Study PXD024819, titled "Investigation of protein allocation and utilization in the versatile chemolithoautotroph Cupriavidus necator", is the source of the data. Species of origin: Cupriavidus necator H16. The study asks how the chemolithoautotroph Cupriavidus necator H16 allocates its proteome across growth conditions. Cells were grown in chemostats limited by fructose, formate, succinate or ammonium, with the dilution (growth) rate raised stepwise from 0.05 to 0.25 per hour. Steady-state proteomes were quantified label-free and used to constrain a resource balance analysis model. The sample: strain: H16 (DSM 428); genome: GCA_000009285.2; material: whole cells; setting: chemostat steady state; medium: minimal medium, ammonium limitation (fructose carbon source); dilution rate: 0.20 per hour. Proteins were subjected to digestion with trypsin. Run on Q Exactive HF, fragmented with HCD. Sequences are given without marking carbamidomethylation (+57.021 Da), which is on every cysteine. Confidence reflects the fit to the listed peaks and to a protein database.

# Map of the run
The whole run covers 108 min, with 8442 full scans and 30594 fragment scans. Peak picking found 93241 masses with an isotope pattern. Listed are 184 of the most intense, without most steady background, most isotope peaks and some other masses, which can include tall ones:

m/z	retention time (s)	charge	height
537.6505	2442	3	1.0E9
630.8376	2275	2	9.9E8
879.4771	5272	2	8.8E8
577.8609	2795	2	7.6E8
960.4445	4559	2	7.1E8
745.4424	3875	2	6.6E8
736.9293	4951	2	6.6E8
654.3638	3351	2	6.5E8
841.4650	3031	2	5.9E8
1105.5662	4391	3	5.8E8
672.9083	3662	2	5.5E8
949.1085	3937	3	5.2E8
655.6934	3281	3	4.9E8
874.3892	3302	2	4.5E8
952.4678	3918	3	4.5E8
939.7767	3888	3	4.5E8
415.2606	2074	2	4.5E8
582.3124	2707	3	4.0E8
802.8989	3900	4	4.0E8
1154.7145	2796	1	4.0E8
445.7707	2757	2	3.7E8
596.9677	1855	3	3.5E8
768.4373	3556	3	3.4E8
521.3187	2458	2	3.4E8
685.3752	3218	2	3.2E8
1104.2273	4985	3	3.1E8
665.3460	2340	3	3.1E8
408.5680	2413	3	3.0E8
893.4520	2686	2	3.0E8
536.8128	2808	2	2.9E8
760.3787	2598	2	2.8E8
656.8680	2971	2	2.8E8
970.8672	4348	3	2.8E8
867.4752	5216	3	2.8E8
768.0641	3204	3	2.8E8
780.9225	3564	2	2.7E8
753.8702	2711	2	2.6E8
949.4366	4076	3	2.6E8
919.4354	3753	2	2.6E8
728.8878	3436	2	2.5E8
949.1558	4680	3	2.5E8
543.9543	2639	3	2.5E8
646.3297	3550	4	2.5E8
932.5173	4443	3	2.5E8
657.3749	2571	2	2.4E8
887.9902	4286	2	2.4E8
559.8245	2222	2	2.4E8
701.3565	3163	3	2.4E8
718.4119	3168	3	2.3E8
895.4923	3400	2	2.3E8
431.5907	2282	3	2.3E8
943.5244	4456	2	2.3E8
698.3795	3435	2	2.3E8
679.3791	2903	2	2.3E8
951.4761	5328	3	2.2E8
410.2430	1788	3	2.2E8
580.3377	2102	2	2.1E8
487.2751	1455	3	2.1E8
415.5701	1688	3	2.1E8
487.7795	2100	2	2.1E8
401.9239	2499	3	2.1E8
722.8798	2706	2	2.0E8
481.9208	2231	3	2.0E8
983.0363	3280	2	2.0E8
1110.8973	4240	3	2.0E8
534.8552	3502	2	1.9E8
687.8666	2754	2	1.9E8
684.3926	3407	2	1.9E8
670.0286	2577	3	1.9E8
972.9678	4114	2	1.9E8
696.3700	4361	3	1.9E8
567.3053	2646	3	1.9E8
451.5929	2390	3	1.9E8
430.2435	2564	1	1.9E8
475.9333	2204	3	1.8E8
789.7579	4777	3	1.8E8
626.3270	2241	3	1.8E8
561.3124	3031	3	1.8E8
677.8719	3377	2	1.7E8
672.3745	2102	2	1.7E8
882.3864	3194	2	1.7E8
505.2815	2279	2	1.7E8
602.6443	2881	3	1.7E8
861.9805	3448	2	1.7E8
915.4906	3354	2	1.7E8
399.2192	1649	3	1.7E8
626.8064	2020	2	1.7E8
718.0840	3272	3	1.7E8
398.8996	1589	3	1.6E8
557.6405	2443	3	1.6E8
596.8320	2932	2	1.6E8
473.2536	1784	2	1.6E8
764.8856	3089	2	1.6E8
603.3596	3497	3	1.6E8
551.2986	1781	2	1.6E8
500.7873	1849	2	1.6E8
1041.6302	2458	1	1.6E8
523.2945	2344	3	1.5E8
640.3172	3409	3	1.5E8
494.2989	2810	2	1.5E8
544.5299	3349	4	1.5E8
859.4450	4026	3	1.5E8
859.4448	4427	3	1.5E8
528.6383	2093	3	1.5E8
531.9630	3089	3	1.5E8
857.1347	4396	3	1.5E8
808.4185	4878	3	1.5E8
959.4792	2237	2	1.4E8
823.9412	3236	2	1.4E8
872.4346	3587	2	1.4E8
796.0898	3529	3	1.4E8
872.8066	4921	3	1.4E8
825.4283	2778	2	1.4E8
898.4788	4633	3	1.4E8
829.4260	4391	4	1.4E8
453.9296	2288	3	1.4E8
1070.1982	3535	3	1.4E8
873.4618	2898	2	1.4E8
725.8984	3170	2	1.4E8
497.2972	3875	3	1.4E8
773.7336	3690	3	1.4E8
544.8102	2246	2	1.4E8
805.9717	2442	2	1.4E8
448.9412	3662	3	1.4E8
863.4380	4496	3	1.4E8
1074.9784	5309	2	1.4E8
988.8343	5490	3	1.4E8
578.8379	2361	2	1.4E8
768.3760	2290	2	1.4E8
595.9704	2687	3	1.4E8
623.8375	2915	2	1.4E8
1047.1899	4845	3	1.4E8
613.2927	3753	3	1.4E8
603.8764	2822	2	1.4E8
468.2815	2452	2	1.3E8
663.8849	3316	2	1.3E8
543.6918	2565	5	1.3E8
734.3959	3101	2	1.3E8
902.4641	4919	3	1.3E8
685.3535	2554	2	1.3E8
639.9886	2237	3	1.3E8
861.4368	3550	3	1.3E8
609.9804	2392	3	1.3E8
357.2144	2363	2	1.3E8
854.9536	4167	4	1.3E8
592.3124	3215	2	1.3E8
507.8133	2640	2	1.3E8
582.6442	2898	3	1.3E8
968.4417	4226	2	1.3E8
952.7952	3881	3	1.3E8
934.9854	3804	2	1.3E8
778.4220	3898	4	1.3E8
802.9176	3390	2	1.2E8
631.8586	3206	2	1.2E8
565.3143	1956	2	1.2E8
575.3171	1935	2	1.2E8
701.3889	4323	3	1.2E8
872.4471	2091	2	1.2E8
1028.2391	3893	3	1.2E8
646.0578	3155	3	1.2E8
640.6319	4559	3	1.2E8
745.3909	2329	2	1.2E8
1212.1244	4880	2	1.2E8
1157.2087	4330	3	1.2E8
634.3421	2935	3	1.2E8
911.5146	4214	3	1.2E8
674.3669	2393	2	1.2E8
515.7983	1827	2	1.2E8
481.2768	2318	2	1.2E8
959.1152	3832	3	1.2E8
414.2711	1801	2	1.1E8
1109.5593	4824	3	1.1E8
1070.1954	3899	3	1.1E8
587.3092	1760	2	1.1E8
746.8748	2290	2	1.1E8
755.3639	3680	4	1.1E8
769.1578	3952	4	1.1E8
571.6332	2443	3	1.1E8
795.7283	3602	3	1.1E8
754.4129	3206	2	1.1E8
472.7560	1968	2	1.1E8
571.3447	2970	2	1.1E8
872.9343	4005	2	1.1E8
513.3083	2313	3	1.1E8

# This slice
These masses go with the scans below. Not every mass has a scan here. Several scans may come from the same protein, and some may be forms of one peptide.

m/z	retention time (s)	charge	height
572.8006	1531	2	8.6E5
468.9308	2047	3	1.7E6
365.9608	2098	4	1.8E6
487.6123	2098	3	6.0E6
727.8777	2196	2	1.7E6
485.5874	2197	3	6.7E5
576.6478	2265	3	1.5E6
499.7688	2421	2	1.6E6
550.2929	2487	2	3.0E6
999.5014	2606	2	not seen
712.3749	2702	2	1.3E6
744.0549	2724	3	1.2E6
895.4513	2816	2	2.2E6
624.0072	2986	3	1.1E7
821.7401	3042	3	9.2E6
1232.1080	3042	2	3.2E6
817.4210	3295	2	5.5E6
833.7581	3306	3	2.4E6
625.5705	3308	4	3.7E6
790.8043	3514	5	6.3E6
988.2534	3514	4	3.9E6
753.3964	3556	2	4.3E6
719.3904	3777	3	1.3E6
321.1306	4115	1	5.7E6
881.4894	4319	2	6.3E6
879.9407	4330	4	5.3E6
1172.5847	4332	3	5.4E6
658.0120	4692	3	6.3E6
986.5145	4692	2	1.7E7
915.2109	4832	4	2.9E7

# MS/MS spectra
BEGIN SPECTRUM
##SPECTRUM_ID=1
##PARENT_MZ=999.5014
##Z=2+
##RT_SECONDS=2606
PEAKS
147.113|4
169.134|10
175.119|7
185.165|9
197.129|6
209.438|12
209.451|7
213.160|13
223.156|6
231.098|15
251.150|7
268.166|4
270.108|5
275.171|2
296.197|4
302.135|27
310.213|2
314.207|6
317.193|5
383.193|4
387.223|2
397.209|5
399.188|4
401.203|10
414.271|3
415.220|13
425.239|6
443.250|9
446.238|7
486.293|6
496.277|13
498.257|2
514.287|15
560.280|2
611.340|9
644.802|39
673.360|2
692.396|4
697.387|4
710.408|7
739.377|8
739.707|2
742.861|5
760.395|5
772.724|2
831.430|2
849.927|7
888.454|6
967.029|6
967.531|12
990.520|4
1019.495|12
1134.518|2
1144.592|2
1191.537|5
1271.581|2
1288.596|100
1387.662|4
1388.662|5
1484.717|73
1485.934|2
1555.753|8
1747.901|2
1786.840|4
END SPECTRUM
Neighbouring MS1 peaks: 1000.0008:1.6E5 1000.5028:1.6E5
Peptide candidates:
* LVTEAPVPGDMGASINEAAR (prob. 99%)
From: Universal stress protein (H16_A3519, Q0K5Z3)
Interpreted peaks: internal PV-CO 169.134, y1 175.119, a2 185.165, internal PV 197.129, b2 213.160, internal TE 231.098, internal APV 268.166, internal PGD 270.108, b3-H2O 296.197, internal TEA 302.135, b3 314.207, y3 317.193, internal EAPV 397.209, internal TEAP 399.188, internal VTEA 401.203, b4-H2O 425.239, b4 443.250, y4 446.238, a5 486.293, b5-H2O 496.277, b5 514.287, y5 560.280, b6 611.340, y13²⁺ 644.802, y6 673.360, b7-H2O 692.396, b7 710.408, y15²⁺ 742.861, y7 760.395, y8 831.430, y9 888.454, y10 1019.495, y11 1134.518, y12 1191.537, y13 1288.596, y14 1387.662, y14 M+1 1388.662, y15 1484.717, y16 1555.753

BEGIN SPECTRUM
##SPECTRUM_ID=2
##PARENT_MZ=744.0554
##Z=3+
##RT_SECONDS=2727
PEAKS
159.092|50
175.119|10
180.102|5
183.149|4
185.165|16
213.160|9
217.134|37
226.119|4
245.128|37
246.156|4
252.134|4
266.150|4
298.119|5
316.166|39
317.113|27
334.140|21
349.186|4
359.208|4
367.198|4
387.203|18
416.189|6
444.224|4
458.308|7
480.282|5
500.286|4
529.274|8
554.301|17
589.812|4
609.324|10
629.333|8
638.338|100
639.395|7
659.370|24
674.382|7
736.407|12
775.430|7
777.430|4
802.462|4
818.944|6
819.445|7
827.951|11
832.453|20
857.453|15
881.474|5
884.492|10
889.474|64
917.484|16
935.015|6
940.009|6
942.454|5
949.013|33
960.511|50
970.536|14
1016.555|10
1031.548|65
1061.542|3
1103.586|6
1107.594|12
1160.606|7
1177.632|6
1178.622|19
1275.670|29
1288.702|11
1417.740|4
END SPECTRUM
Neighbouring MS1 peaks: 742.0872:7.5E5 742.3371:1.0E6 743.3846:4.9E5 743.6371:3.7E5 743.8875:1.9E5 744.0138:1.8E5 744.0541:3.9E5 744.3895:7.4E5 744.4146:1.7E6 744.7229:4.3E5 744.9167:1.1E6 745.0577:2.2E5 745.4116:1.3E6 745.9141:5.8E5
Peptide candidates:
* GLNRVVYDVSGKPPATIEWE (prob. 99%)
From: GMP synthase [glutamine-hydrolyzing] (guaA, Q0KA43)
Interpreted peaks: immonium W 159.092, internal PPA 266.150, y2 334.140, internal PPAT 367.198, internal PPATI 480.282, internal PPATIE 609.324, b6 639.395, b15²⁺ 777.430, b7 802.462, b16-H2O²⁺ 818.944, b16-H2O²⁺ M+1 819.445, b16²⁺ 827.951, b17²⁺ 884.492, b8 917.484, b18-H2O²⁺ 940.009, y8 942.454, b18²⁺ 949.013, b9 1016.555, b10 1103.586, b11 1160.606, b12 1288.702

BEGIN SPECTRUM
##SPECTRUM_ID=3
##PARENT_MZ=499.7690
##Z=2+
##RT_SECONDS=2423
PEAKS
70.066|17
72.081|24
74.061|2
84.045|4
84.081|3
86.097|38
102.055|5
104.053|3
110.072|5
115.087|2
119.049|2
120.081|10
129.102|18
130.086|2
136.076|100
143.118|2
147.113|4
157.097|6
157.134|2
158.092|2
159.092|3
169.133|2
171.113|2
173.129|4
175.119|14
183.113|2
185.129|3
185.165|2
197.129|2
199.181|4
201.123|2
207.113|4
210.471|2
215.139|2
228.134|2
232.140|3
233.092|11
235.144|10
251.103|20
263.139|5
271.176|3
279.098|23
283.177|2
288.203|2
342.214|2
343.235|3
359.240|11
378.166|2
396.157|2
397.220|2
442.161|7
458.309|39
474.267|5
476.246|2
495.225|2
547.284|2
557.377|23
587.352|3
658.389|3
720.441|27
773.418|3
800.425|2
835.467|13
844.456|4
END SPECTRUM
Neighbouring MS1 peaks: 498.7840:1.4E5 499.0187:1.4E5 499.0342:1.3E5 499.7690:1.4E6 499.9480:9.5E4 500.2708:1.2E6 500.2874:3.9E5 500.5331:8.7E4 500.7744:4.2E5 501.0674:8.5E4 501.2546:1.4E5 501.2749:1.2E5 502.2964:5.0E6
Peptide candidates:
* YDYVVALR (prob. 99%)
From: GMP synthase [glutamine-hydrolyzing] (guaA, Q0KA43)
Interpreted peaks: immonium V 72.081, immonium L/I 86.097, immonium Y 136.076, internal VA-CO 143.118, internal AL-CO 157.134, y1-NH3 158.092, internal VA 171.113, y1 175.119, internal AL 185.129, internal YV-CO 235.144, a2 251.103, internal YV 263.139, y2-NH3 271.176, b2 279.098, y2 288.203, y3-NH3 342.214, y3 359.240, internal DYV 378.166, b3 442.161, y4 458.309, y5 557.377, y6 720.441, y7 835.467

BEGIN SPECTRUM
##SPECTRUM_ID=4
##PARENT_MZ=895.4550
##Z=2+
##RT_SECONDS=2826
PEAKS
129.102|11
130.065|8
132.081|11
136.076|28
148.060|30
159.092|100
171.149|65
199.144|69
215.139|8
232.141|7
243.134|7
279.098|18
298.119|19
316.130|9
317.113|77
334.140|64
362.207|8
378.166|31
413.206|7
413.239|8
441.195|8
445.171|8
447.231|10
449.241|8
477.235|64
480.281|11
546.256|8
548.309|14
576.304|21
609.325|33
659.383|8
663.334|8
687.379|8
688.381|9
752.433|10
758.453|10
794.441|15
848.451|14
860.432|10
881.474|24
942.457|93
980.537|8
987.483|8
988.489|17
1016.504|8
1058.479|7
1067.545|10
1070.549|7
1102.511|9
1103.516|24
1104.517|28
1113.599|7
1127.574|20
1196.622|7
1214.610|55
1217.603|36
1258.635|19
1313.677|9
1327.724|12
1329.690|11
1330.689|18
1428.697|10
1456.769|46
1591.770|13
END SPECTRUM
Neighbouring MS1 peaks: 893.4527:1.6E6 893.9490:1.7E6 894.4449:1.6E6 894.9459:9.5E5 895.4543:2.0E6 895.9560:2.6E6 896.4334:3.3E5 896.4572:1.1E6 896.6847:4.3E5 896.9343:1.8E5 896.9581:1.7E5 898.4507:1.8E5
Relative to scan 2, this peptide measures about 440.25 Da lighter. Shared peaks include scan 2's y2 and y8. Shifted by that mass: that scan's b6 to 199.144 (b2 here), b7 to 362.207 (b3 here), b8 to 477.235 (b4 here), b9 to 576.304 (b5 here), b10 to 663.334 (b6 here).
Peptide candidates:
* VVYDVSGKPPATIEWE (prob. 99%)
From: GMP synthase [glutamine-hydrolyzing] (guaA, Q0KA43)
Interpreted peaks: immonium Y 136.076, y1 148.060, immonium W 159.092, a2 171.149, b2 199.144, internal TI 215.139, internal IE 243.134, internal YD 279.098, y2-H2O 316.130, y2 334.140, b3 362.207, internal VYD 378.166, y3-H2O 445.171, a4 449.241, b4 477.235, internal PPATI 480.281, a5 548.309, b5 576.304, internal PPATIE 609.325, b6 663.334, b8 848.451, y8 942.457, y9 1070.549, b11 1113.599, y10 1127.574, b12-H2O 1196.622, y11 1214.610, y12 1313.677, b13 1327.724, y13 1428.697, b14 1456.769, y14 1591.770

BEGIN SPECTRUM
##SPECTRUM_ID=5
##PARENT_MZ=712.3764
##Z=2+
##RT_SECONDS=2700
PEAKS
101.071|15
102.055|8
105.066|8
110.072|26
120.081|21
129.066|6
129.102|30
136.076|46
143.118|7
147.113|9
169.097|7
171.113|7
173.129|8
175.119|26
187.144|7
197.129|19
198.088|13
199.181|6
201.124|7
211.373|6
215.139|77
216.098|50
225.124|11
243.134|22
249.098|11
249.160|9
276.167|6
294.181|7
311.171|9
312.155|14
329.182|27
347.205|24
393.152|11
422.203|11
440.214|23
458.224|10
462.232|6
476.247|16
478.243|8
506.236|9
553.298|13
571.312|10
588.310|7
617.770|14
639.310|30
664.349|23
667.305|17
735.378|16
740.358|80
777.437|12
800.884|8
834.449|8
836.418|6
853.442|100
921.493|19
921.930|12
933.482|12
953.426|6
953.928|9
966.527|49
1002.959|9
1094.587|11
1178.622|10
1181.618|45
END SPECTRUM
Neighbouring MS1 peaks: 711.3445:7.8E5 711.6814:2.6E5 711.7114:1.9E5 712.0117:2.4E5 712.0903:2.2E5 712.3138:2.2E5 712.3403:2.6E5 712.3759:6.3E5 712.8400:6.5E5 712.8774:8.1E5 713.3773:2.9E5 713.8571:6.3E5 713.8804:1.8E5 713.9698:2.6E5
Peptide candidates:
* EISQLLTYEATR (prob. 99%)
From: Uracil phosphoribosyltransferase (upp, A0AAE5ZLC1)
Interpreted peaks: immonium Q 101.071, a1 102.055, immonium Y 136.076, internal IS-CO 173.129, y1 175.119, internal SQ-H2O 198.088, internal IS 201.124, a2 215.139, internal SQ 216.098, b2-H2O 225.124, b2 243.134, y2 276.167, internal ISQ-H2O 311.171, b3-H2O 312.155, internal ISQ 329.182, y3 347.205, b4-H2O 440.214, b4 458.224, y4 476.247, b5-H2O 553.298, b5 571.312, y5 639.310, y6 740.358, y7-NH3 836.418, y7 853.442, y8 966.527, y9 1094.587, y10 1181.618

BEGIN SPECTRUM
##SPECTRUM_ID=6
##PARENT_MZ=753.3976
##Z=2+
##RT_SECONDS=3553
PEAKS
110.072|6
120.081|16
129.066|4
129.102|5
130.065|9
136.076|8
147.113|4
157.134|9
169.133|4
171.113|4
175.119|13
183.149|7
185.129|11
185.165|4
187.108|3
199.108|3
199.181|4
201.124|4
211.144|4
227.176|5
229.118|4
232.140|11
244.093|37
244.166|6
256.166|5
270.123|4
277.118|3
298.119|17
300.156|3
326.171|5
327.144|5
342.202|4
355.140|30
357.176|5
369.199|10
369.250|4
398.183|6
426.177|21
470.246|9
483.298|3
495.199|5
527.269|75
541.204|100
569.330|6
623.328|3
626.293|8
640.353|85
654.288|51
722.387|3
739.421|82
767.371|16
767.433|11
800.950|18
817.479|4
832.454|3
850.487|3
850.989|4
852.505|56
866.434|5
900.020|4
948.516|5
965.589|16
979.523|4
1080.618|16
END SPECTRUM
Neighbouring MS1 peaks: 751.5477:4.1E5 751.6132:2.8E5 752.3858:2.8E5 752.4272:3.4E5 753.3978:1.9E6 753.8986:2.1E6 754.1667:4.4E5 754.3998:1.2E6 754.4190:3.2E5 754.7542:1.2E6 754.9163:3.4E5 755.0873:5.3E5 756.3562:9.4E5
Peptide candidates:
* [Gln->pyro-Glu]-QWGADLLVIGTHGR (prob. 99%)
From: Universal stress protein (H16_A3519, Q0K5Z3)
Interpreted peaks: immonium H 110.072, internal GA 129.066, internal IG 171.113, y1 175.119, internal LL-CO 199.181, internal DL-CO 201.124, internal LL 227.176, internal DL 229.118, y2 232.140, internal GAD 244.093, a2 270.123, b2 298.119, internal ADL 300.156, a3 327.144, internal DLL 342.202, b3 355.140, internal GADL 357.176, y3 369.199, a4 398.183, b4 426.177, y4 470.246, y9²⁺ 483.298, y5 527.269, b5 541.204, y6-NH3 623.328, a6 626.293, y6 640.353, b6 654.288, y7 739.421, b7 767.371, y8 852.505, b8 866.434, y9 965.589, b9 979.523, y10 1080.618

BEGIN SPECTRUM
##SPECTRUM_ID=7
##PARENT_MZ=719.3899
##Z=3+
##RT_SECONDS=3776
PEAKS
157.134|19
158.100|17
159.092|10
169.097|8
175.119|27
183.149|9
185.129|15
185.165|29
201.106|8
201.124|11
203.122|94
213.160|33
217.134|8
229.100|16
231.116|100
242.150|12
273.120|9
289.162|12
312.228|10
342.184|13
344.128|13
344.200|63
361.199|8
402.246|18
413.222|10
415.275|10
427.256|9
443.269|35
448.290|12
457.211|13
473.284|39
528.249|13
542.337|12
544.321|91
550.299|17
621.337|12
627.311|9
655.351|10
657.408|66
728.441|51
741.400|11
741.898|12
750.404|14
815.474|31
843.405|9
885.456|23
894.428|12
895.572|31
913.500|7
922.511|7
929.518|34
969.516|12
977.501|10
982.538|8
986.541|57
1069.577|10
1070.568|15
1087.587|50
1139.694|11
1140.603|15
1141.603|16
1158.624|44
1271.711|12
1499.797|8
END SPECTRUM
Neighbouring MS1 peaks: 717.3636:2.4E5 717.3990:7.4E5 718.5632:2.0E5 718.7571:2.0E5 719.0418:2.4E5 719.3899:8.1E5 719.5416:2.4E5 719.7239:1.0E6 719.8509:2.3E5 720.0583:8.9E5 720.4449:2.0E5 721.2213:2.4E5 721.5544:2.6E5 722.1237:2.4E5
Peptide candidates:
* MVIVVDPMLATGNSAIAALNR (prob. 99%)
From: Uracil phosphoribosyltransferase (upp, A0AAE5ZLC1)
Interpreted peaks: internal LA-CO 157.134, y1 175.119, internal LA 185.129, internal VI-CO 185.165, internal PM-CO 201.106, a2 203.122, internal VI 213.160, internal PM 229.100, b2 231.116, internal TGN 273.120, y2 289.162, internal VIV 312.228, internal PML 342.184, internal DPM 344.128, b3 344.200, y3 402.246, internal PMLA 413.222, a4 415.275, internal IVVD 427.256, b4 443.269, internal DPML 457.211, y4 473.284, b5 542.337, y5 544.321, y6 657.408, y7 728.441, y15-H2O²⁺ 741.400, y15-NH3²⁺ 741.898, y15²⁺ 750.404, y8 815.474, b8 885.456, y9 929.518, y10-NH3 969.516, y10 986.541, b10 1069.577, y11-NH3 1070.568, y11 1087.587, y12-H2O 1140.603, y12-NH3 1141.603, y12 1158.624, y13 1271.711, y15 1499.797

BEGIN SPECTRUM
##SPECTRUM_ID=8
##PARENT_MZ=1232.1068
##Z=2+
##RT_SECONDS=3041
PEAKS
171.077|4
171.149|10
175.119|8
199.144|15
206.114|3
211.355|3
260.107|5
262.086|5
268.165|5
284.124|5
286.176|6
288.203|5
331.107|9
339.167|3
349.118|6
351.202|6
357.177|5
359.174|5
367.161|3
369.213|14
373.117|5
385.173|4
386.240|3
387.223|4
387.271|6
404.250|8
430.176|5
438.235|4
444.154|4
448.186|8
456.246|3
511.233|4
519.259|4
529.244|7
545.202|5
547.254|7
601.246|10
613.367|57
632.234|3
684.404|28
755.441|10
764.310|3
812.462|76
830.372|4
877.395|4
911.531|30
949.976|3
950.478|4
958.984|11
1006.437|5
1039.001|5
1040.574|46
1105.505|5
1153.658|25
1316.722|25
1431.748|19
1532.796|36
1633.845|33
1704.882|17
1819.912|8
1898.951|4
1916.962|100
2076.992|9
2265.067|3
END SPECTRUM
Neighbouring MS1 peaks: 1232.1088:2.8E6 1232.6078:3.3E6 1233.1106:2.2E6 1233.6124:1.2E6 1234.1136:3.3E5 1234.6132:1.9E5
Peptide candidates:
* VVSTCPDATTDYIEVGAAPEVLR (prob. 99%)
From: Hydrogenase expression/formation protein HoxQ (hoxQ, P31911)
Interpreted peaks: a2 171.149, y1 175.119, b2 199.144, internal TC 262.086, b3-H2O 268.165, internal PDA 284.124, b3 286.176, y2 288.203, internal STC-H2O 331.107, internal STC 349.118, internal EVGA 357.177, b4-H2O 369.213, internal CPD 373.117, internal PDAT 385.173, b4 387.223, y3 387.271, internal CPDA 444.154, internal VSTC 448.186, a5 519.259, b5-H2O 529.244, b5 547.254, internal PDATTD 601.246, y5 613.367, y6 684.404, y7 755.441, y8 812.462, b8 830.372, y9 911.531, y18-H2O²⁺ 949.976, y18-NH3²⁺ 950.478, y18²⁺ 958.984, y19²⁺ 1039.001, y10 1040.574, y11 1153.658, y12 1316.722, y13 1431.748, y14 1532.796, y15 1633.845, y16 1704.882, y17 1819.912, y18-H2O 1898.951, y18 1916.962, y19 2076.992, y21 2265.067

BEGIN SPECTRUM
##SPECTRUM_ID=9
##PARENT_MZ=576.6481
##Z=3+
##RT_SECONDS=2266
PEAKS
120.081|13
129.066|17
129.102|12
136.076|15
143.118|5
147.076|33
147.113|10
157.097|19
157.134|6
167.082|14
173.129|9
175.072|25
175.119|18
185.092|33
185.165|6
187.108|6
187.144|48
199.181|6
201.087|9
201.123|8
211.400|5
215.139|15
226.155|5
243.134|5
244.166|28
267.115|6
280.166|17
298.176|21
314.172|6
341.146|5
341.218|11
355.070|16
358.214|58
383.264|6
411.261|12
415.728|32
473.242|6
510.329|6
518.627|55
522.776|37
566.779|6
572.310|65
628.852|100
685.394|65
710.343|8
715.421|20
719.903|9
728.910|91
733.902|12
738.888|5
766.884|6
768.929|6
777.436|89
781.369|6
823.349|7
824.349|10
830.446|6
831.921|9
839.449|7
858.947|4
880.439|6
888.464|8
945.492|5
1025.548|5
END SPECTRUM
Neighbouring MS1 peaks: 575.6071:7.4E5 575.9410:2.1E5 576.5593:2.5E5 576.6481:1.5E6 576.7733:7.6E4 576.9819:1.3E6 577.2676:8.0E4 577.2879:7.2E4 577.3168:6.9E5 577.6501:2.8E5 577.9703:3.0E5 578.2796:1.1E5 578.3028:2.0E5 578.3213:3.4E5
Peptide candidates:
* SSPSILVVDDSPSLRR (prob. 99%)
From: Response regulator (cheY3, Q0K4P3)
Interpreted peaks: a2 147.076, internal SP-CO 157.097, internal SP-H2O 167.082, internal SI-CO 173.129, b2 175.072, y1 175.119, internal SP 185.092, internal SI 201.123, internal PSI-H2O 280.166, internal PSI 298.176, internal VVD 314.172, b4-H2O 341.146, y6²⁺ 358.214, internal PSIL 411.261, y7²⁺ 415.728, y8²⁺ 473.242, internal PSILV 510.329, y14³⁺ 518.627, y9²⁺ 522.776, y10²⁺ 572.310, y11²⁺ 628.852, y12²⁺ 685.394, y6 715.421, y13-H2O²⁺ 719.903, y13²⁺ 728.910, y14-NH3²⁺ 768.929, y14²⁺ 777.436, y7 830.446

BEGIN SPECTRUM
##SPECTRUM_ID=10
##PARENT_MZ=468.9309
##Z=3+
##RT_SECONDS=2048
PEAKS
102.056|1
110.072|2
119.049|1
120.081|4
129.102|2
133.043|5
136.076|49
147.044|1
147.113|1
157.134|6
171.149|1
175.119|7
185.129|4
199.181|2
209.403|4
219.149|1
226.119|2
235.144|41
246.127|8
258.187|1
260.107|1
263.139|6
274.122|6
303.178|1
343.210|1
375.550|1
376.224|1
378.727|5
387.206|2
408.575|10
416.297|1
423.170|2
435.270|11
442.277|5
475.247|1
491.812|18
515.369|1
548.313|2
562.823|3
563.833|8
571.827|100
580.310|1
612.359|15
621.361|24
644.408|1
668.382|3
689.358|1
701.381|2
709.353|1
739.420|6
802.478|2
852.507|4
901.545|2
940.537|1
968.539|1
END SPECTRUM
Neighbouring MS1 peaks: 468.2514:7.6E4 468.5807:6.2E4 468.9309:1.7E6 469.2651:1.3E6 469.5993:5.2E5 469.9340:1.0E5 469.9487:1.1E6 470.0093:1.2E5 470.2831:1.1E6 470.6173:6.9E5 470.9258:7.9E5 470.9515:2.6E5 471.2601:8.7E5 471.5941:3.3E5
Peptide candidates:
* YVCLIASRPGLR (prob. 99%)
From: Uracil phosphoribosyltransferase (upp, A0AAE5ZLC1)
Interpreted peaks: immonium C(cam) 133.043, immonium Y 136.076, internal IA-CO 157.134, y1 175.119, internal IA 185.129, a2 235.144, internal CL-CO 246.127, internal VC 260.107, b2 263.139, internal CL 274.122, y6²⁺ 343.210, y7²⁺ 378.727, internal CLI 387.206, b3 423.170, y8²⁺ 435.270, y4 442.277, y9²⁺ 491.812, y10-H2O²⁺ 562.823, y10²⁺ 571.827, y11-H2O²⁺ 612.359, y11²⁺ 621.361, y6-NH3 668.382, y7-NH3 739.420, y8-NH3 852.507

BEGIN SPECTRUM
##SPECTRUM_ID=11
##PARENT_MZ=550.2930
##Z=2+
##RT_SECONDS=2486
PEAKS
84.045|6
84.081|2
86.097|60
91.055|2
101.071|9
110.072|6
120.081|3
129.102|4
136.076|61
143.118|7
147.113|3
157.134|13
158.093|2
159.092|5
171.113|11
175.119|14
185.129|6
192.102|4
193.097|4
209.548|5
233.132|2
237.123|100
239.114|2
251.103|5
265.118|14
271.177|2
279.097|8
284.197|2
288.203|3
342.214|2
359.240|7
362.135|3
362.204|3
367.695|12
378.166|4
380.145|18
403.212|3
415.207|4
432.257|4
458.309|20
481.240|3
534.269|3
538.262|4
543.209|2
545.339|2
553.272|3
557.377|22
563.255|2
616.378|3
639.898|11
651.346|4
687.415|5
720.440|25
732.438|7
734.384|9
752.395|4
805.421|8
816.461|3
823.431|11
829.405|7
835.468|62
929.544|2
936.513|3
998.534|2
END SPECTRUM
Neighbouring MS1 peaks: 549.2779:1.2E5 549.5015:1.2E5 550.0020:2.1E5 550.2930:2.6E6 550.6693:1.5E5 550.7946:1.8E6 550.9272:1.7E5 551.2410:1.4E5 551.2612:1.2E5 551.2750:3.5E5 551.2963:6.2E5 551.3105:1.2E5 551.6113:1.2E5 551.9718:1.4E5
Relative to scan 3, the neutral mass is about 101.05 Da heavier. Shared peaks include scan 3's y1, y2, y3, y4, y5, y6 and y7. Shifted by that mass: scan 3's b2 to 380.145 (b3 here), b3 to 543.209 (b4 here).
Peptide candidates:
* TYDYVVALR (prob. 99%)
From: GMP synthase [glutamine-hydrolyzing] (guaA, Q0KA43)
Interpreted peaks: immonium L/I 86.097, immonium Y 136.076, internal AL-CO 157.134, y1-NH3 158.093, y1 175.119, internal AL 185.129, a2 237.123, internal YD-CO 251.103, b2 265.118, y2-NH3 271.177, internal YD 279.097, y2 288.203, y3-NH3 342.214, y3 359.240, b3-H2O 362.135, internal DYV 378.166, b3 380.145, y4 458.309, b4 543.209, y5 557.377, y6 720.440, y7 835.468, y8 998.534
Another precursor seems to contribute: AVLEAALGVTR, 2+, precursor 550.33. Ions: b2 171.113, b3 284.197, y4 432.257, y5 545.339, y6 616.378, y7 687.415, y8 816.461, y9 929.544

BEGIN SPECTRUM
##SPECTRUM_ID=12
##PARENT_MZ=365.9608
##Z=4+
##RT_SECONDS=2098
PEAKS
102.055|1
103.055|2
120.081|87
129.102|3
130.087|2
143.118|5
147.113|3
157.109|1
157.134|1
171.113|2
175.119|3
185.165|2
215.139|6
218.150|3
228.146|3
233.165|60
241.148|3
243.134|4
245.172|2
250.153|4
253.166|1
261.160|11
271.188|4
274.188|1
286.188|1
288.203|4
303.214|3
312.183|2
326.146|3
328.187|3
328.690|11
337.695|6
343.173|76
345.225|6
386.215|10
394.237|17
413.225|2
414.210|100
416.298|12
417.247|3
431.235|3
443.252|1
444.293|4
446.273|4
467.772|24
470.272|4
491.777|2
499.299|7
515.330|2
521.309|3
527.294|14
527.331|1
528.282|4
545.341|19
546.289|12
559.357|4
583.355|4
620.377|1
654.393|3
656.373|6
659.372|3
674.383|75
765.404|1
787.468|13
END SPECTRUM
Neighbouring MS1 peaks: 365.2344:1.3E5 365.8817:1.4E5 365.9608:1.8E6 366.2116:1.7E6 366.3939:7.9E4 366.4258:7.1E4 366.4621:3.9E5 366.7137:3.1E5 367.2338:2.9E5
Peptide candidates:
* RADAIFIEELRK (prob. 99%)
From: GMP synthase [glutamine-hydrolyzing] (guaA, Q0KA43)
Interpreted peaks: immonium E 102.055, immonium F 120.081, y1-H2O 129.102, y1-NH3 130.087, y1 147.113, internal IE-CO 215.139, b2 228.146, internal IF-CO 233.165, internal IE 243.134, internal IF 261.160, y2-NH3 286.188, y2 303.214, y7³⁺ 312.183, b3-NH3 326.146, y5-H2O²⁺ 328.690, y5²⁺ 337.695, b3 343.173, a4 386.215, y6²⁺ 394.237, b4 414.210, y3 416.298, y7²⁺ 467.772, a5 499.299, b5 527.294, y4-H2O 527.331, internal EELR 528.282, y4 545.341, y5-H2O 656.373, y5 674.383, y6 787.468

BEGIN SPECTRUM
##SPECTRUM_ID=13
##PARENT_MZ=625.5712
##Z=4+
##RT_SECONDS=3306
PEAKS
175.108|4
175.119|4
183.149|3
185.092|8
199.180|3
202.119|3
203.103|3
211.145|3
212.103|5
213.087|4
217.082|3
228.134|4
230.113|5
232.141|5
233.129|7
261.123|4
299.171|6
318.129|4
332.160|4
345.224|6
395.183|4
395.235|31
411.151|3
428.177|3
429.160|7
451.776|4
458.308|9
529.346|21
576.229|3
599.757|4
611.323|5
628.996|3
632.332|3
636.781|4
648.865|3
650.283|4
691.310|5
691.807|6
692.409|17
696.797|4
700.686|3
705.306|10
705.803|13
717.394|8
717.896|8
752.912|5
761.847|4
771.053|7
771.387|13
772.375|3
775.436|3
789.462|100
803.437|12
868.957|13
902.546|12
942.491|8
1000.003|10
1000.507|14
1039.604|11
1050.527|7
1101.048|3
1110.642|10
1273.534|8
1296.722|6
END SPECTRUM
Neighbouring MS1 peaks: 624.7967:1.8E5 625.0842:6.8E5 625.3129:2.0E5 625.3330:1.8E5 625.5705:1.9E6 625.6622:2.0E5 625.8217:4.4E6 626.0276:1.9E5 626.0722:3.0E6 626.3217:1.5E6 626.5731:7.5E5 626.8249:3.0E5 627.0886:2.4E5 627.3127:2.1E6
Peptide candidates:
* AVQTTDFMTAHWAHLPYALLGR (prob. 99%)
From: GMP synthase [glutamine-hydrolyzing] (guaA, Q0KA43)
Interpreted peaks: internal TT-CO 175.108, y1 175.119, internal LP-CO 183.149, internal TT-H2O 185.092, internal QT-CO 202.119, internal TT 203.103, internal LP 211.145, internal QT-H2O 212.103, internal TD 217.082, internal VQ 228.134, internal QT 230.113, y2 232.141, internal PY-CO 233.129, internal PY 261.123, b3 299.171, internal TTD 318.129, internal PYA 332.160, y3 345.224, internal AHW 395.183, y7²⁺ 395.235, y8²⁺ 451.776, y4 458.308, y5 529.346, y11²⁺ 648.865, y6 692.409, y18³⁺ 700.686, y12²⁺ 717.394, y12²⁺ M+1 717.896, y13²⁺ 752.912, y7 789.462, y14²⁺ 803.437, y15²⁺ 868.957, y8 902.546, y16²⁺ 942.491, y17²⁺ 1000.003, y17²⁺ M+1 1000.507, y9 1039.604, y18²⁺ 1050.527, y19²⁺ 1101.048, y10 1110.642, y11 1296.722

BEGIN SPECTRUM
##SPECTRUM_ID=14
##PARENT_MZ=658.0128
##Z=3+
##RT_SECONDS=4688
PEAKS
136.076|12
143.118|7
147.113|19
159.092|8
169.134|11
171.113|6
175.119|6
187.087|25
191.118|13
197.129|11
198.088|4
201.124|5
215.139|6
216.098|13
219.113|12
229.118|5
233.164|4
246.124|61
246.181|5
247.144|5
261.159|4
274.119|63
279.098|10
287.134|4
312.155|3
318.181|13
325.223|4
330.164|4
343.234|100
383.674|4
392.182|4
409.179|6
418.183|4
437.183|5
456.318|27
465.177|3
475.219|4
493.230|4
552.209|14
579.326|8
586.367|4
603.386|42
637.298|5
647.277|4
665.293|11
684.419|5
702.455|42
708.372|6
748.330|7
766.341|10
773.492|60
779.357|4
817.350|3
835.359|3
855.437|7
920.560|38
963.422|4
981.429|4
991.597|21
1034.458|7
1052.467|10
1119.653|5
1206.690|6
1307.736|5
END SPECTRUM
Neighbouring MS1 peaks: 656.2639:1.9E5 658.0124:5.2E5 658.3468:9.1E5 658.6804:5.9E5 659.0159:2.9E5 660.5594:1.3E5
Peptide candidates:
* SWYDLTSQAFAVFLPVK (prob. 99%)
From: GMP synthase [glutamine-hydrolyzing] (guaA, Q0KA43)
Interpreted peaks: immonium Y 136.076, internal AV-CO 143.118, y1 147.113, immonium W 159.092, internal PV-CO 169.134, internal AV 171.113, internal AF-CO 191.118, internal PV 197.129, internal SQ-H2O 198.088, internal DL-CO 201.124, internal LT 215.139, internal SQ 216.098, internal AF 219.113, internal DL 229.118, internal FL-CO 233.164, a2 246.124, y2 246.181, internal VF 247.144, internal FL 261.159, b2 274.119, internal YD 279.098, internal SQA 287.134, internal DLT-H2O 312.155, internal FAV 318.181, y3-H2O 325.223, internal DLT 330.164, y3 343.234, internal YDL 392.182, b3 437.183, y4 456.318, internal WYD 465.177, internal YDLT 493.230, b4 552.209, y5 603.386, a5 637.298, b5-H2O 647.277, b5 665.293, y6 702.455, b6-H2O 748.330, b6 766.341, y7 773.492, b7-H2O 835.359, y8 920.560, b8-H2O 963.422, b8 981.429, y9 991.597, b9-H2O 1034.458, b9 1052.467, y10 1119.653, y11 1206.690, y12 1307.736

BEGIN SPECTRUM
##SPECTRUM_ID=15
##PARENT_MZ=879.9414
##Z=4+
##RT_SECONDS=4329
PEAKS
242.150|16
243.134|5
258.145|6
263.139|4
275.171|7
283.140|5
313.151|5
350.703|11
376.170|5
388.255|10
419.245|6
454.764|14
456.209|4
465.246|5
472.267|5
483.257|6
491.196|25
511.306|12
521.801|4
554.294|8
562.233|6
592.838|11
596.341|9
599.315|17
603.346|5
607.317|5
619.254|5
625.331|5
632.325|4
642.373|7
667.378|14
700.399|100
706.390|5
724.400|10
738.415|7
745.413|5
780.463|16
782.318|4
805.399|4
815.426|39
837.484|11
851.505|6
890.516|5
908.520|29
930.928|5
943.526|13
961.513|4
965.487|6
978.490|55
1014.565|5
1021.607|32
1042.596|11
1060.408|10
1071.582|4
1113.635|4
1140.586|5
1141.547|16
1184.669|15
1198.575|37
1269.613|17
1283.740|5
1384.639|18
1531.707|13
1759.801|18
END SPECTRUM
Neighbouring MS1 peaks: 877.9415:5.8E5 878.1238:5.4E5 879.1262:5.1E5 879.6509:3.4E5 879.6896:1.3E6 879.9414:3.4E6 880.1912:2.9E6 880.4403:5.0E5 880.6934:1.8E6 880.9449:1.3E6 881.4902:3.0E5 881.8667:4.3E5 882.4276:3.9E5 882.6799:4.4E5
Peptide candidates:
* VAAPGGATVLALYVVDTGTPMFDAGYYDPSQLQK with an M+1 precursor (prob. 99%)
From: Universal stress protein (H16_A3519, Q0K5Z3)
Interpreted peaks: b3 242.150, y2-NH3 258.145, internal YV 263.139, y2 275.171, internal APGG 283.140, internal PSQ 313.151, y6²⁺ 350.703, internal PMF 376.170, y3 388.255, internal PGGATV 483.257, internal PMFD 491.196, internal PSQLQ 554.294, internal PMFDA 562.233, y5 603.346, b8-H2O 607.317, internal PMFDAG 619.254, b8 625.331, y6 700.399, b9-H2O 706.390, b9 724.400, y7 815.426, b10 837.484, b11-H2O 890.516, b11 908.520, y16²⁺ 930.928, y8 978.490, b12 1021.607, y9 1141.547, b13 1184.669, y10 1198.575, y11 1269.613, b14 1283.740, y12 1384.639, y13 1531.707, y15 1759.801

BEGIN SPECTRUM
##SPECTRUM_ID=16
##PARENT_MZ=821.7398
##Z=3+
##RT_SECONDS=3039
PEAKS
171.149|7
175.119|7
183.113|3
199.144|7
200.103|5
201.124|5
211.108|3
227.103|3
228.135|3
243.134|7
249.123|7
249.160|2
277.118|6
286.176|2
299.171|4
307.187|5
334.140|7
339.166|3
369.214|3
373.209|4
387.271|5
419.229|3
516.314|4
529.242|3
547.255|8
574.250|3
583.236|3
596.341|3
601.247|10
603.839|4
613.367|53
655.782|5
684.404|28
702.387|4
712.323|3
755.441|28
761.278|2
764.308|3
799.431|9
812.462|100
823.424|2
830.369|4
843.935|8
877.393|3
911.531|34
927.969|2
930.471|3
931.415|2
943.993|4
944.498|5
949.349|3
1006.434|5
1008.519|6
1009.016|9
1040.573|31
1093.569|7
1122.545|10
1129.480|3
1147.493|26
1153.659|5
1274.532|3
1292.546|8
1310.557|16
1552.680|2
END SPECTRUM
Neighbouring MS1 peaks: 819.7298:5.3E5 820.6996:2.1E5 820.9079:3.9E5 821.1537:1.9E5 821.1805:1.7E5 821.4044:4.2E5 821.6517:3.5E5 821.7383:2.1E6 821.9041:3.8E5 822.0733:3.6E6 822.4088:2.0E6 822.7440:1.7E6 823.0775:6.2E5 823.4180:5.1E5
Same neutral mass as scan 8, in a different charge state and at about the same time. Recurring here: scan 8's y3, y5, y6, y7, y8, y9, y10 and y11.
Peptide candidates:
* VVSTCPDATTDYIEVGAAPEVLR (prob. 99%)
From: Hydrogenase expression/formation protein HoxQ (hoxQ, P31911)
Interpreted peaks: a2 171.149, y1 175.119, b2 199.144, internal GAA 200.103, internal PE 227.103, internal VGA 228.135, internal IE 243.134, b3 286.176, internal VGAA 299.171, y5²⁺ 307.187, b4-H2O 369.214, y3 387.271, y4 516.314, b5-H2O 529.242, b5 547.255, y5-NH3 596.341, internal PDATTD 601.247, y5 613.367, y6 684.404, y7 755.441, y8 812.462, b8 830.369, y16-H2O²⁺ 843.935, y9 911.531, b9 931.415, y10 1040.573, b11-H2O 1129.480, b11 1147.493, y11 1153.659, b12-H2O 1292.546, b12 1310.557, b14 1552.680

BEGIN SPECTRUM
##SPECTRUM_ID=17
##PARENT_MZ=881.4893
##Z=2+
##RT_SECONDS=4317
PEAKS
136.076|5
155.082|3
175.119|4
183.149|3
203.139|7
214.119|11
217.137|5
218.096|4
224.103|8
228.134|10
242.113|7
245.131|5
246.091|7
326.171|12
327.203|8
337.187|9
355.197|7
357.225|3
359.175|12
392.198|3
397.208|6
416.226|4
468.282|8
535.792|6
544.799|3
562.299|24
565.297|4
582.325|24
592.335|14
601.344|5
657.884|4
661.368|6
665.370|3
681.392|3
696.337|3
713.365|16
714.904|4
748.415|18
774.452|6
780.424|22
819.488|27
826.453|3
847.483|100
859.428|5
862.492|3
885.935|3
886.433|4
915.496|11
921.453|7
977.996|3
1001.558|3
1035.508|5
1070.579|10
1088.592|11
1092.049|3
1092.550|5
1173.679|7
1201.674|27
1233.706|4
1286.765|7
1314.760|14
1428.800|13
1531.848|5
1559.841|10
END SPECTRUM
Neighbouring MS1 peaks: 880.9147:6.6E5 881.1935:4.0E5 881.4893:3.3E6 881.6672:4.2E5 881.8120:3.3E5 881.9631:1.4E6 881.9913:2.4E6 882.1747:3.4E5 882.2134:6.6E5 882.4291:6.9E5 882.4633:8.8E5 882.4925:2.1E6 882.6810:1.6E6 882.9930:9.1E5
Peptide candidates: unidentified

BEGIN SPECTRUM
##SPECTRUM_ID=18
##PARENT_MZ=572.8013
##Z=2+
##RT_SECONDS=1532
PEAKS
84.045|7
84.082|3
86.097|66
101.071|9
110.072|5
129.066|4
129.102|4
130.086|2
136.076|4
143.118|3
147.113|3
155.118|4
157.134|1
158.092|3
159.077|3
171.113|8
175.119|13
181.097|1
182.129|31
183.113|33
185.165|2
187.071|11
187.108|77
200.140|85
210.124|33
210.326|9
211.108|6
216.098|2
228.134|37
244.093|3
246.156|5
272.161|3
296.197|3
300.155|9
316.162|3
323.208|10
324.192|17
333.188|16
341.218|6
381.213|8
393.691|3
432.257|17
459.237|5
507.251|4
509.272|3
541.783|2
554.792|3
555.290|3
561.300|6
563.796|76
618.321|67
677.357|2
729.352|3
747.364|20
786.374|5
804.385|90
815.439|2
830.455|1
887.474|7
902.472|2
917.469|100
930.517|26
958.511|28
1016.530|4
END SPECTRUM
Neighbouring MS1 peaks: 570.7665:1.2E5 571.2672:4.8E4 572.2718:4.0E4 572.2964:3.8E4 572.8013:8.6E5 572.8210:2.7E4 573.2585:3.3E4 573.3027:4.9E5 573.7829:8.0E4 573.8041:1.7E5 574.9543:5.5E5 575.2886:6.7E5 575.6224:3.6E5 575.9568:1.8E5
Peptide candidates:
* QVLGEGEVSAR (prob. 99%)
From: Hydrogenase expression/formation protein HoxQ (hoxQ, P31911)
Interpreted peaks: immonium E-H2O 84.045, immonium L/I 86.097, a1 101.071, internal LG-CO 143.118, y1-NH3 158.092, internal SA 159.077, internal LG 171.113, y1 175.119, internal GE 187.071, internal VS 187.108, a2 200.140, b2-H2O 210.124, b2-NH3 211.108, b2 228.134, internal GEG 244.093, y2 246.156, internal LGE 300.155, y3-NH3 316.162, b3-H2O 323.208, b3-NH3 324.192, y3 333.188, b3 341.218, b4-NH3 381.213, y8-H2O²⁺ 393.691, y4 432.257, y9²⁺ 459.237, b5-H2O 509.272, y5 561.300, precursor-H2O²⁺ 563.796, y6 618.321, y7-H2O 729.352, y7 747.364, y8-H2O 786.374, y8 804.385, y9 917.469, y10 1016.530

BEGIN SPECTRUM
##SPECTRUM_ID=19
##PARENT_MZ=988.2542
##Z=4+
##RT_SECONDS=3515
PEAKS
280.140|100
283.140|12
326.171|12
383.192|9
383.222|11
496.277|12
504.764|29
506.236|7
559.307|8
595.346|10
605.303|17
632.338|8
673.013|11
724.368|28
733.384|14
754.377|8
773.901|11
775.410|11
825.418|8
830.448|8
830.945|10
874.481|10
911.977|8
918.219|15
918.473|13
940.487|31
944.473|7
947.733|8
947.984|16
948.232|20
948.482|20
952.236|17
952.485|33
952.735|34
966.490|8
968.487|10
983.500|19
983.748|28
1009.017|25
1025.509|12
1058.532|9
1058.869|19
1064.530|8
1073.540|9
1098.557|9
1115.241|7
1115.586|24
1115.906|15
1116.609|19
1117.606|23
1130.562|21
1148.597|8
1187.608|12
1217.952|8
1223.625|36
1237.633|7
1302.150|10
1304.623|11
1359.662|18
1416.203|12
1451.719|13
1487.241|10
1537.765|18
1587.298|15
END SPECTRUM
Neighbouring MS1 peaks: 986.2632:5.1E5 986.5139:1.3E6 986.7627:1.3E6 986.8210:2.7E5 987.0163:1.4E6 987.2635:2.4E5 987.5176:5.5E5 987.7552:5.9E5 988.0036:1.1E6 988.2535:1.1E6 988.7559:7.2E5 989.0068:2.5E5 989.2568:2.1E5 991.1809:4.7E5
Peptide candidates:
* AAHPEVGIVTAAIDETLNEHGYIVPGLGDAGDRLYGTR with an M+2 precursor (prob. 99%)
From: Uracil phosphoribosyltransferase (upp, A0AAE5ZLC1)
Interpreted peaks: b3 280.140, internal PEV 326.171, internal PEVG 383.192, y6²⁺ 383.222, internal PEVGI 496.277, y9²⁺ 504.764, b5 506.236, b12²⁺ 559.307, internal PEVGIV 595.346, b6 605.303, y19³⁺ 673.013, y14²⁺ 724.368, y15²⁺ 773.901, b8 775.410, y23³⁺ 825.418, y16²⁺ 830.448, y16²⁺ M+1 830.945, b9 874.481, y17²⁺ 911.977, y18²⁺ 940.487, y26³⁺ 944.473, y36⁴⁺ 952.236, y36⁴⁺ M+1 952.485, y36⁴⁺ M+2 952.735, b19²⁺ 966.490, precursor-NH3⁴⁺ 983.500, precursor-NH3⁴⁺ M+1 983.748, y19²⁺ 1009.017, y29³⁺ 1025.509, y30³⁺ 1058.532, y30³⁺ M+1 1058.869, y20-H2O²⁺ 1064.530, y20²⁺ 1073.540, y32³⁺ 1115.241, b12 1117.606, y21²⁺ 1130.562, y35³⁺ 1223.625, y23²⁺ 1237.633, y24²⁺ 1302.150, y25²⁺ 1359.662, y26²⁺ 1416.203, y27²⁺ 1451.719, y28²⁺ 1487.241, y29²⁺ 1537.765, y30²⁺ 1587.298

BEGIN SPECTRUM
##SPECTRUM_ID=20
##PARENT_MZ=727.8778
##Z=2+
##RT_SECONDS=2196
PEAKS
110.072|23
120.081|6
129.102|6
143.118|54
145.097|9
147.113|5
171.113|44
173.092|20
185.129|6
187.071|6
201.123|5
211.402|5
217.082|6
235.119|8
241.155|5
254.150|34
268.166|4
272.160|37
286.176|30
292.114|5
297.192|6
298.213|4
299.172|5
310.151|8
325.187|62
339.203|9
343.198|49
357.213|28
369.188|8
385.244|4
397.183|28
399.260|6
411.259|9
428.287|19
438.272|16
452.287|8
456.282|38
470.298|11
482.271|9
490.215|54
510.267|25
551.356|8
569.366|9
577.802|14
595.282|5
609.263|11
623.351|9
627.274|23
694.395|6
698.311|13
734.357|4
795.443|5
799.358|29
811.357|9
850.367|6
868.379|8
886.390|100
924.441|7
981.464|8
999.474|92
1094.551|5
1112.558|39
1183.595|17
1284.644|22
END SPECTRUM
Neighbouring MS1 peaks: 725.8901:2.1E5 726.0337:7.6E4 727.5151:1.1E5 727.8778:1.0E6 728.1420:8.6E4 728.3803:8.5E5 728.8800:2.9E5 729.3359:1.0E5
Peptide candidates:
* AVTALLSTAHPTSEG (prob. 99%)
From: Response regulator (cheY3, Q0K4P3)
Interpreted peaks: immonium H 110.072, a2 143.118, internal TA-CO 145.097, b2 171.113, internal TA 173.092, internal AL 185.129, y2-H2O 187.071, internal VT 201.123, internal SE 217.082, internal HP 235.119, b3-H2O 254.150, internal TAL-H2O 268.166, b3 272.160, internal TAL 286.176, y3 292.114, internal ALL 298.213, internal TAH 310.151, b4-H2O 325.187, b4 343.198, internal VTAL 385.244, internal STAH 397.183, internal TALL 399.260, a5 428.287, b5-H2O 438.272, b5 456.282, y5 490.215, b6-H2O 551.356, b6 569.366, y6-H2O 609.263, y6 627.274, y7 698.311, y8 799.358, y9-H2O 868.379, y9 886.390, y10-H2O 981.464, y10 999.474, y11-H2O 1094.551, y11 1112.558, y12 1183.595, y13 1284.644

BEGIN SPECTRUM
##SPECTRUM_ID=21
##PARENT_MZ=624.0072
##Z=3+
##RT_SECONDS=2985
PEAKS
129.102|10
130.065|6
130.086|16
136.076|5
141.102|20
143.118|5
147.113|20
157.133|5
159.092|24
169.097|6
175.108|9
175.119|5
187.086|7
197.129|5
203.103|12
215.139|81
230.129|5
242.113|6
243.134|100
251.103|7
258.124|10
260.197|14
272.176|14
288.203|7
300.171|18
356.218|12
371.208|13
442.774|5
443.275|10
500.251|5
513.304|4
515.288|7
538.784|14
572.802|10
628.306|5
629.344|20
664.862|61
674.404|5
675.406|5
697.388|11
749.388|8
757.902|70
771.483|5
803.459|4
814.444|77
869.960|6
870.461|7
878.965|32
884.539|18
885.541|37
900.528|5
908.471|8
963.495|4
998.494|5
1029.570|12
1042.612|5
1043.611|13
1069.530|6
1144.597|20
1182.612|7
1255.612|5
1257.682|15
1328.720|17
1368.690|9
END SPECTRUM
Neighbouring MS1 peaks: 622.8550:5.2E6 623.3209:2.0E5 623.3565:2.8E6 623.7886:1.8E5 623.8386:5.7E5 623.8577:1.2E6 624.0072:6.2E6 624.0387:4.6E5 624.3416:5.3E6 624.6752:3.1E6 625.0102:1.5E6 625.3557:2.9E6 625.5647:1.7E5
Peptide candidates:
* IELWALDEENRQLLK (prob. 99%)
From: Hydrogenase expression/formation protein HoxQ (hoxQ, P31911)
Interpreted peaks: y1-H2O 129.102, y1-NH3 130.086, y1 147.113, immonium W 159.092, a2 215.139, internal WA-CO 230.129, b2 243.134, internal WA 258.124, y2 260.197, internal LW-CO 272.176, internal LW 300.171, b3 356.218, internal LWA 371.208, internal ELWA 500.251, y8²⁺ 515.288, y9²⁺ 572.802, y10²⁺ 629.344, y11²⁺ 664.862, y12-NH3²⁺ 749.388, y12²⁺ 757.902, y6 771.483, y13²⁺ 814.444, y14-H2O²⁺ 869.960, y14-H2O²⁺ M+1 870.461, y14²⁺ 878.965, y7 900.528, y8 1029.570, y9 1144.597, y10 1257.682, y11 1328.720

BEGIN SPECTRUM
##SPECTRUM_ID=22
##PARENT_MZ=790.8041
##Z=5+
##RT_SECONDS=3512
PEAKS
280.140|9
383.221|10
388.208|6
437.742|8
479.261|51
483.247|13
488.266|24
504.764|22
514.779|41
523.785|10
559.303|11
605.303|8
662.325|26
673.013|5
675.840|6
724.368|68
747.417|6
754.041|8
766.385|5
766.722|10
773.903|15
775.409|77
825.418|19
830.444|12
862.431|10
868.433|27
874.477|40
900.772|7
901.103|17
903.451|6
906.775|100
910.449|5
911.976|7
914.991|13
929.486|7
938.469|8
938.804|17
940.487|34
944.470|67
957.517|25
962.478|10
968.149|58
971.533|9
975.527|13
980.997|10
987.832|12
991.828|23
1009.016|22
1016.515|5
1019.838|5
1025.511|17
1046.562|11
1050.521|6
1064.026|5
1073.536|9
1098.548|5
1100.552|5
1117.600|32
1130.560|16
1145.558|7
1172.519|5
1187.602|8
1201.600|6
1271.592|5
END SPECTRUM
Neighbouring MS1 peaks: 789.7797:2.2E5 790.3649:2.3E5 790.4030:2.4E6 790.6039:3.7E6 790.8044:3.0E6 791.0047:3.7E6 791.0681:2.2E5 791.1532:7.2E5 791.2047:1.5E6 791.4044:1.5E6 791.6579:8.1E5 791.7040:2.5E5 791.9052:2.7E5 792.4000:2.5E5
Peptide candidates:
* AAHPEVGIVTAAIDETLNEHGYIVPGLGDAGDRLYGTR with an M+2 precursor (prob. 99%)
From: Uracil phosphoribosyltransferase (upp, A0AAE5ZLC1)
Interpreted peaks: b3 280.140, y6²⁺ 383.221, b8²⁺ 388.208, b9²⁺ 437.742, b10-H2O²⁺ 479.261, y14³⁺ 483.247, b10²⁺ 488.266, y9²⁺ 504.764, b11-H2O²⁺ 514.779, b11²⁺ 523.785, b12²⁺ 559.303, b6 605.303, b7 662.325, y19³⁺ 673.013, y13²⁺ 675.840, y14²⁺ 724.368, a8 747.417, y21³⁺ 754.041, y15²⁺ 773.903, b8 775.409, y23³⁺ 825.418, y16²⁺ 830.444, y24³⁺ 868.433, b9 874.477, y25³⁺ 906.775, y17²⁺ 911.976, y18²⁺ 940.487, y26³⁺ 944.470, b10-H2O 957.517, y27³⁺ 968.149, b10 975.527, y28³⁺ 991.828, y19²⁺ 1009.016, y29³⁺ 1025.511, b11 1046.562, y20²⁺ 1073.536, b12 1117.600, y21²⁺ 1130.560, b23²⁺ 1201.600

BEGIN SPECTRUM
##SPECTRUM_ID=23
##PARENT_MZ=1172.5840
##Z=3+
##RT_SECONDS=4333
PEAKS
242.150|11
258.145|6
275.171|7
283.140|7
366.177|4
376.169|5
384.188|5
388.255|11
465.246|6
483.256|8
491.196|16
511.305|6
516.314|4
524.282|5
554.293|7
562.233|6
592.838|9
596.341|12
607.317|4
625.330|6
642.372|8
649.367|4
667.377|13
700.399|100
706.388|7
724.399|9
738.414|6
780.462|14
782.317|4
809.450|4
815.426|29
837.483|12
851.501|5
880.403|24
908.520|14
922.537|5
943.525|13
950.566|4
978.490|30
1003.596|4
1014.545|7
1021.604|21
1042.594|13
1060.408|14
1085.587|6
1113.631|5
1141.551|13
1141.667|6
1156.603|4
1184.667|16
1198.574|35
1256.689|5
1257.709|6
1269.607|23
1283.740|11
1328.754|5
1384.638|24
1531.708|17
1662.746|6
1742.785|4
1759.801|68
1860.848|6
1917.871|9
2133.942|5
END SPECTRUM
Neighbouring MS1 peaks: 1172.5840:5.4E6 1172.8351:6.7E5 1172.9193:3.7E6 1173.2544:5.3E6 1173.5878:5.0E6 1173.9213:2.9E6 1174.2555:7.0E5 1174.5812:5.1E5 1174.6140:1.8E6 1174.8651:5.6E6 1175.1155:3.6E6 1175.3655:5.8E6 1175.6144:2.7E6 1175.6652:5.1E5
Peptide candidates:
* VAAPGGATVLALYVVDTGTPMFDAGYYDPSQLQK (prob. 99%)
From: Universal stress protein (H16_A3519, Q0K5Z3)
Interpreted peaks: b3 242.150, y2-NH3 258.145, y2 275.171, internal APGG 283.140, internal PMF 376.169, internal PGGAT 384.188, y3 388.255, internal PGGATV 483.256, internal PMFD 491.196, y4 516.314, b7 524.282, internal PSQLQ 554.293, internal PMFDA 562.233, b8-H2O 607.317, b8 625.330, y6 700.399, b9-H2O 706.388, b9 724.399, y7 815.426, b10 837.483, y15²⁺ 880.403, b11 908.520, y8 978.490, b12-H2O 1003.596, b12 1021.604, y9 1141.551, b13 1184.667, y10 1198.574, y11 1269.607, b14 1283.740, y12 1384.638, y13 1531.708, y14 1662.746, y15-NH3 1742.785, y15 1759.801, y16 1860.848, y17 1917.871, y19 2133.942

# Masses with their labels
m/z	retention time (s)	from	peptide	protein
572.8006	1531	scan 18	QVLGEGEVSAR	hoxQ
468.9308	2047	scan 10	YVCLIASRPGLR	upp
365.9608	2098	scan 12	RADAIFIEELRK	guaA
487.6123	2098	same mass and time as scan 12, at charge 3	RADAIFIEELRK	guaA
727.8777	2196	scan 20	AVTALLSTAHPTSEG	cheY3
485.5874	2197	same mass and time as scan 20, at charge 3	AVTALLSTAHPTSEG	cheY3
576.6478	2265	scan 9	SSPSILVVDDSPSLRR	cheY3
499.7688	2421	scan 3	YDYVVALR	guaA
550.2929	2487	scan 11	TYDYVVALR	guaA
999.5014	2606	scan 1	LVTEAPVPGDMGASINEAAR	Universal stress protein (Q0K5Z3)
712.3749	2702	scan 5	EISQLLTYEATR	upp
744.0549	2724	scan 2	GLNRVVYDVSGKPPATIEWE	guaA
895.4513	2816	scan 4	VVYDVSGKPPATIEWE	guaA
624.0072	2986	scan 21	IELWALDEENRQLLK	hoxQ
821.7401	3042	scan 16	VVSTCPDATTDYIEVGAAPEVLR	hoxQ
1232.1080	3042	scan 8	VVSTCPDATTDYIEVGAAPEVLR	hoxQ
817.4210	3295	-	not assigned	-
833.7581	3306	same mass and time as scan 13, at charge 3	AVQTTDFMTAHWAHLPYALLGR	guaA
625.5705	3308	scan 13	AVQTTDFMTAHWAHLPYALLGR	guaA
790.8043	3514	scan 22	AAHPEVGIVTAAIDETLNEHGYIVPGLGDAGDRLYGTR with an M+2 precursor	upp
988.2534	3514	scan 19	AAHPEVGIVTAAIDETLNEHGYIVPGLGDAGDRLYGTR with an M+2 precursor	upp
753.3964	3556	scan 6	[Gln->pyro-Glu]-QWGADLLVIGTHGR	Universal stress protein (Q0K5Z3)
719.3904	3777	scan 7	MVIVVDPMLATGNSAIAALNR	upp
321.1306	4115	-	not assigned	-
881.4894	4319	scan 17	not assigned	-
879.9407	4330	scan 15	VAAPGGATVLALYVVDTGTPMFDAGYYDPSQLQK with an M+1 precursor	Universal stress protein (Q0K5Z3)
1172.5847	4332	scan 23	VAAPGGATVLALYVVDTGTPMFDAGYYDPSQLQK	Universal stress protein (Q0K5Z3)
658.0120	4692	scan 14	SWYDLTSQAFAVFLPVK	guaA
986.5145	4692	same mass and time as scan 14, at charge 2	SWYDLTSQAFAVFLPVK	guaA
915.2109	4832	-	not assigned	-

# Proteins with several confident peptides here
- Scans 1, 6, 15 and 23: 3 peptides of Universal stress protein (H16_A3519, Q0K5Z3). These scans cover residues 29-62 and 90-123 of its 156 residues.
- Scans 2, 3, 4, 11, 12, 13 and 14: 7 peptides of GMP synthase [glutamine-hydrolyzing] (guaA, Q0KA43). These scans cover residues 421-432, 453-469, 479-509 and 520-539 of its 539 residues.
- Scans 5, 7, 10, 19 and 22: 4 peptides of Uracil phosphoribosyltransferase (upp, A0AAE5ZLC1). These scans cover residues 54-65, 145-165, 176-187 and 191-228 of its 228 residues.
- Scans 8, 16, 18 and 21: 3 peptides of Hydrogenase expression/formation protein HoxQ (hoxQ, P31911). These scans cover residues 74-99 and 119-141 of its 282 residues.
- Scans 9 and 20: 2 peptides of Response regulator (cheY3, Q0K4P3). These scans cover residues 2-17 and 116-130 of its 130 residues.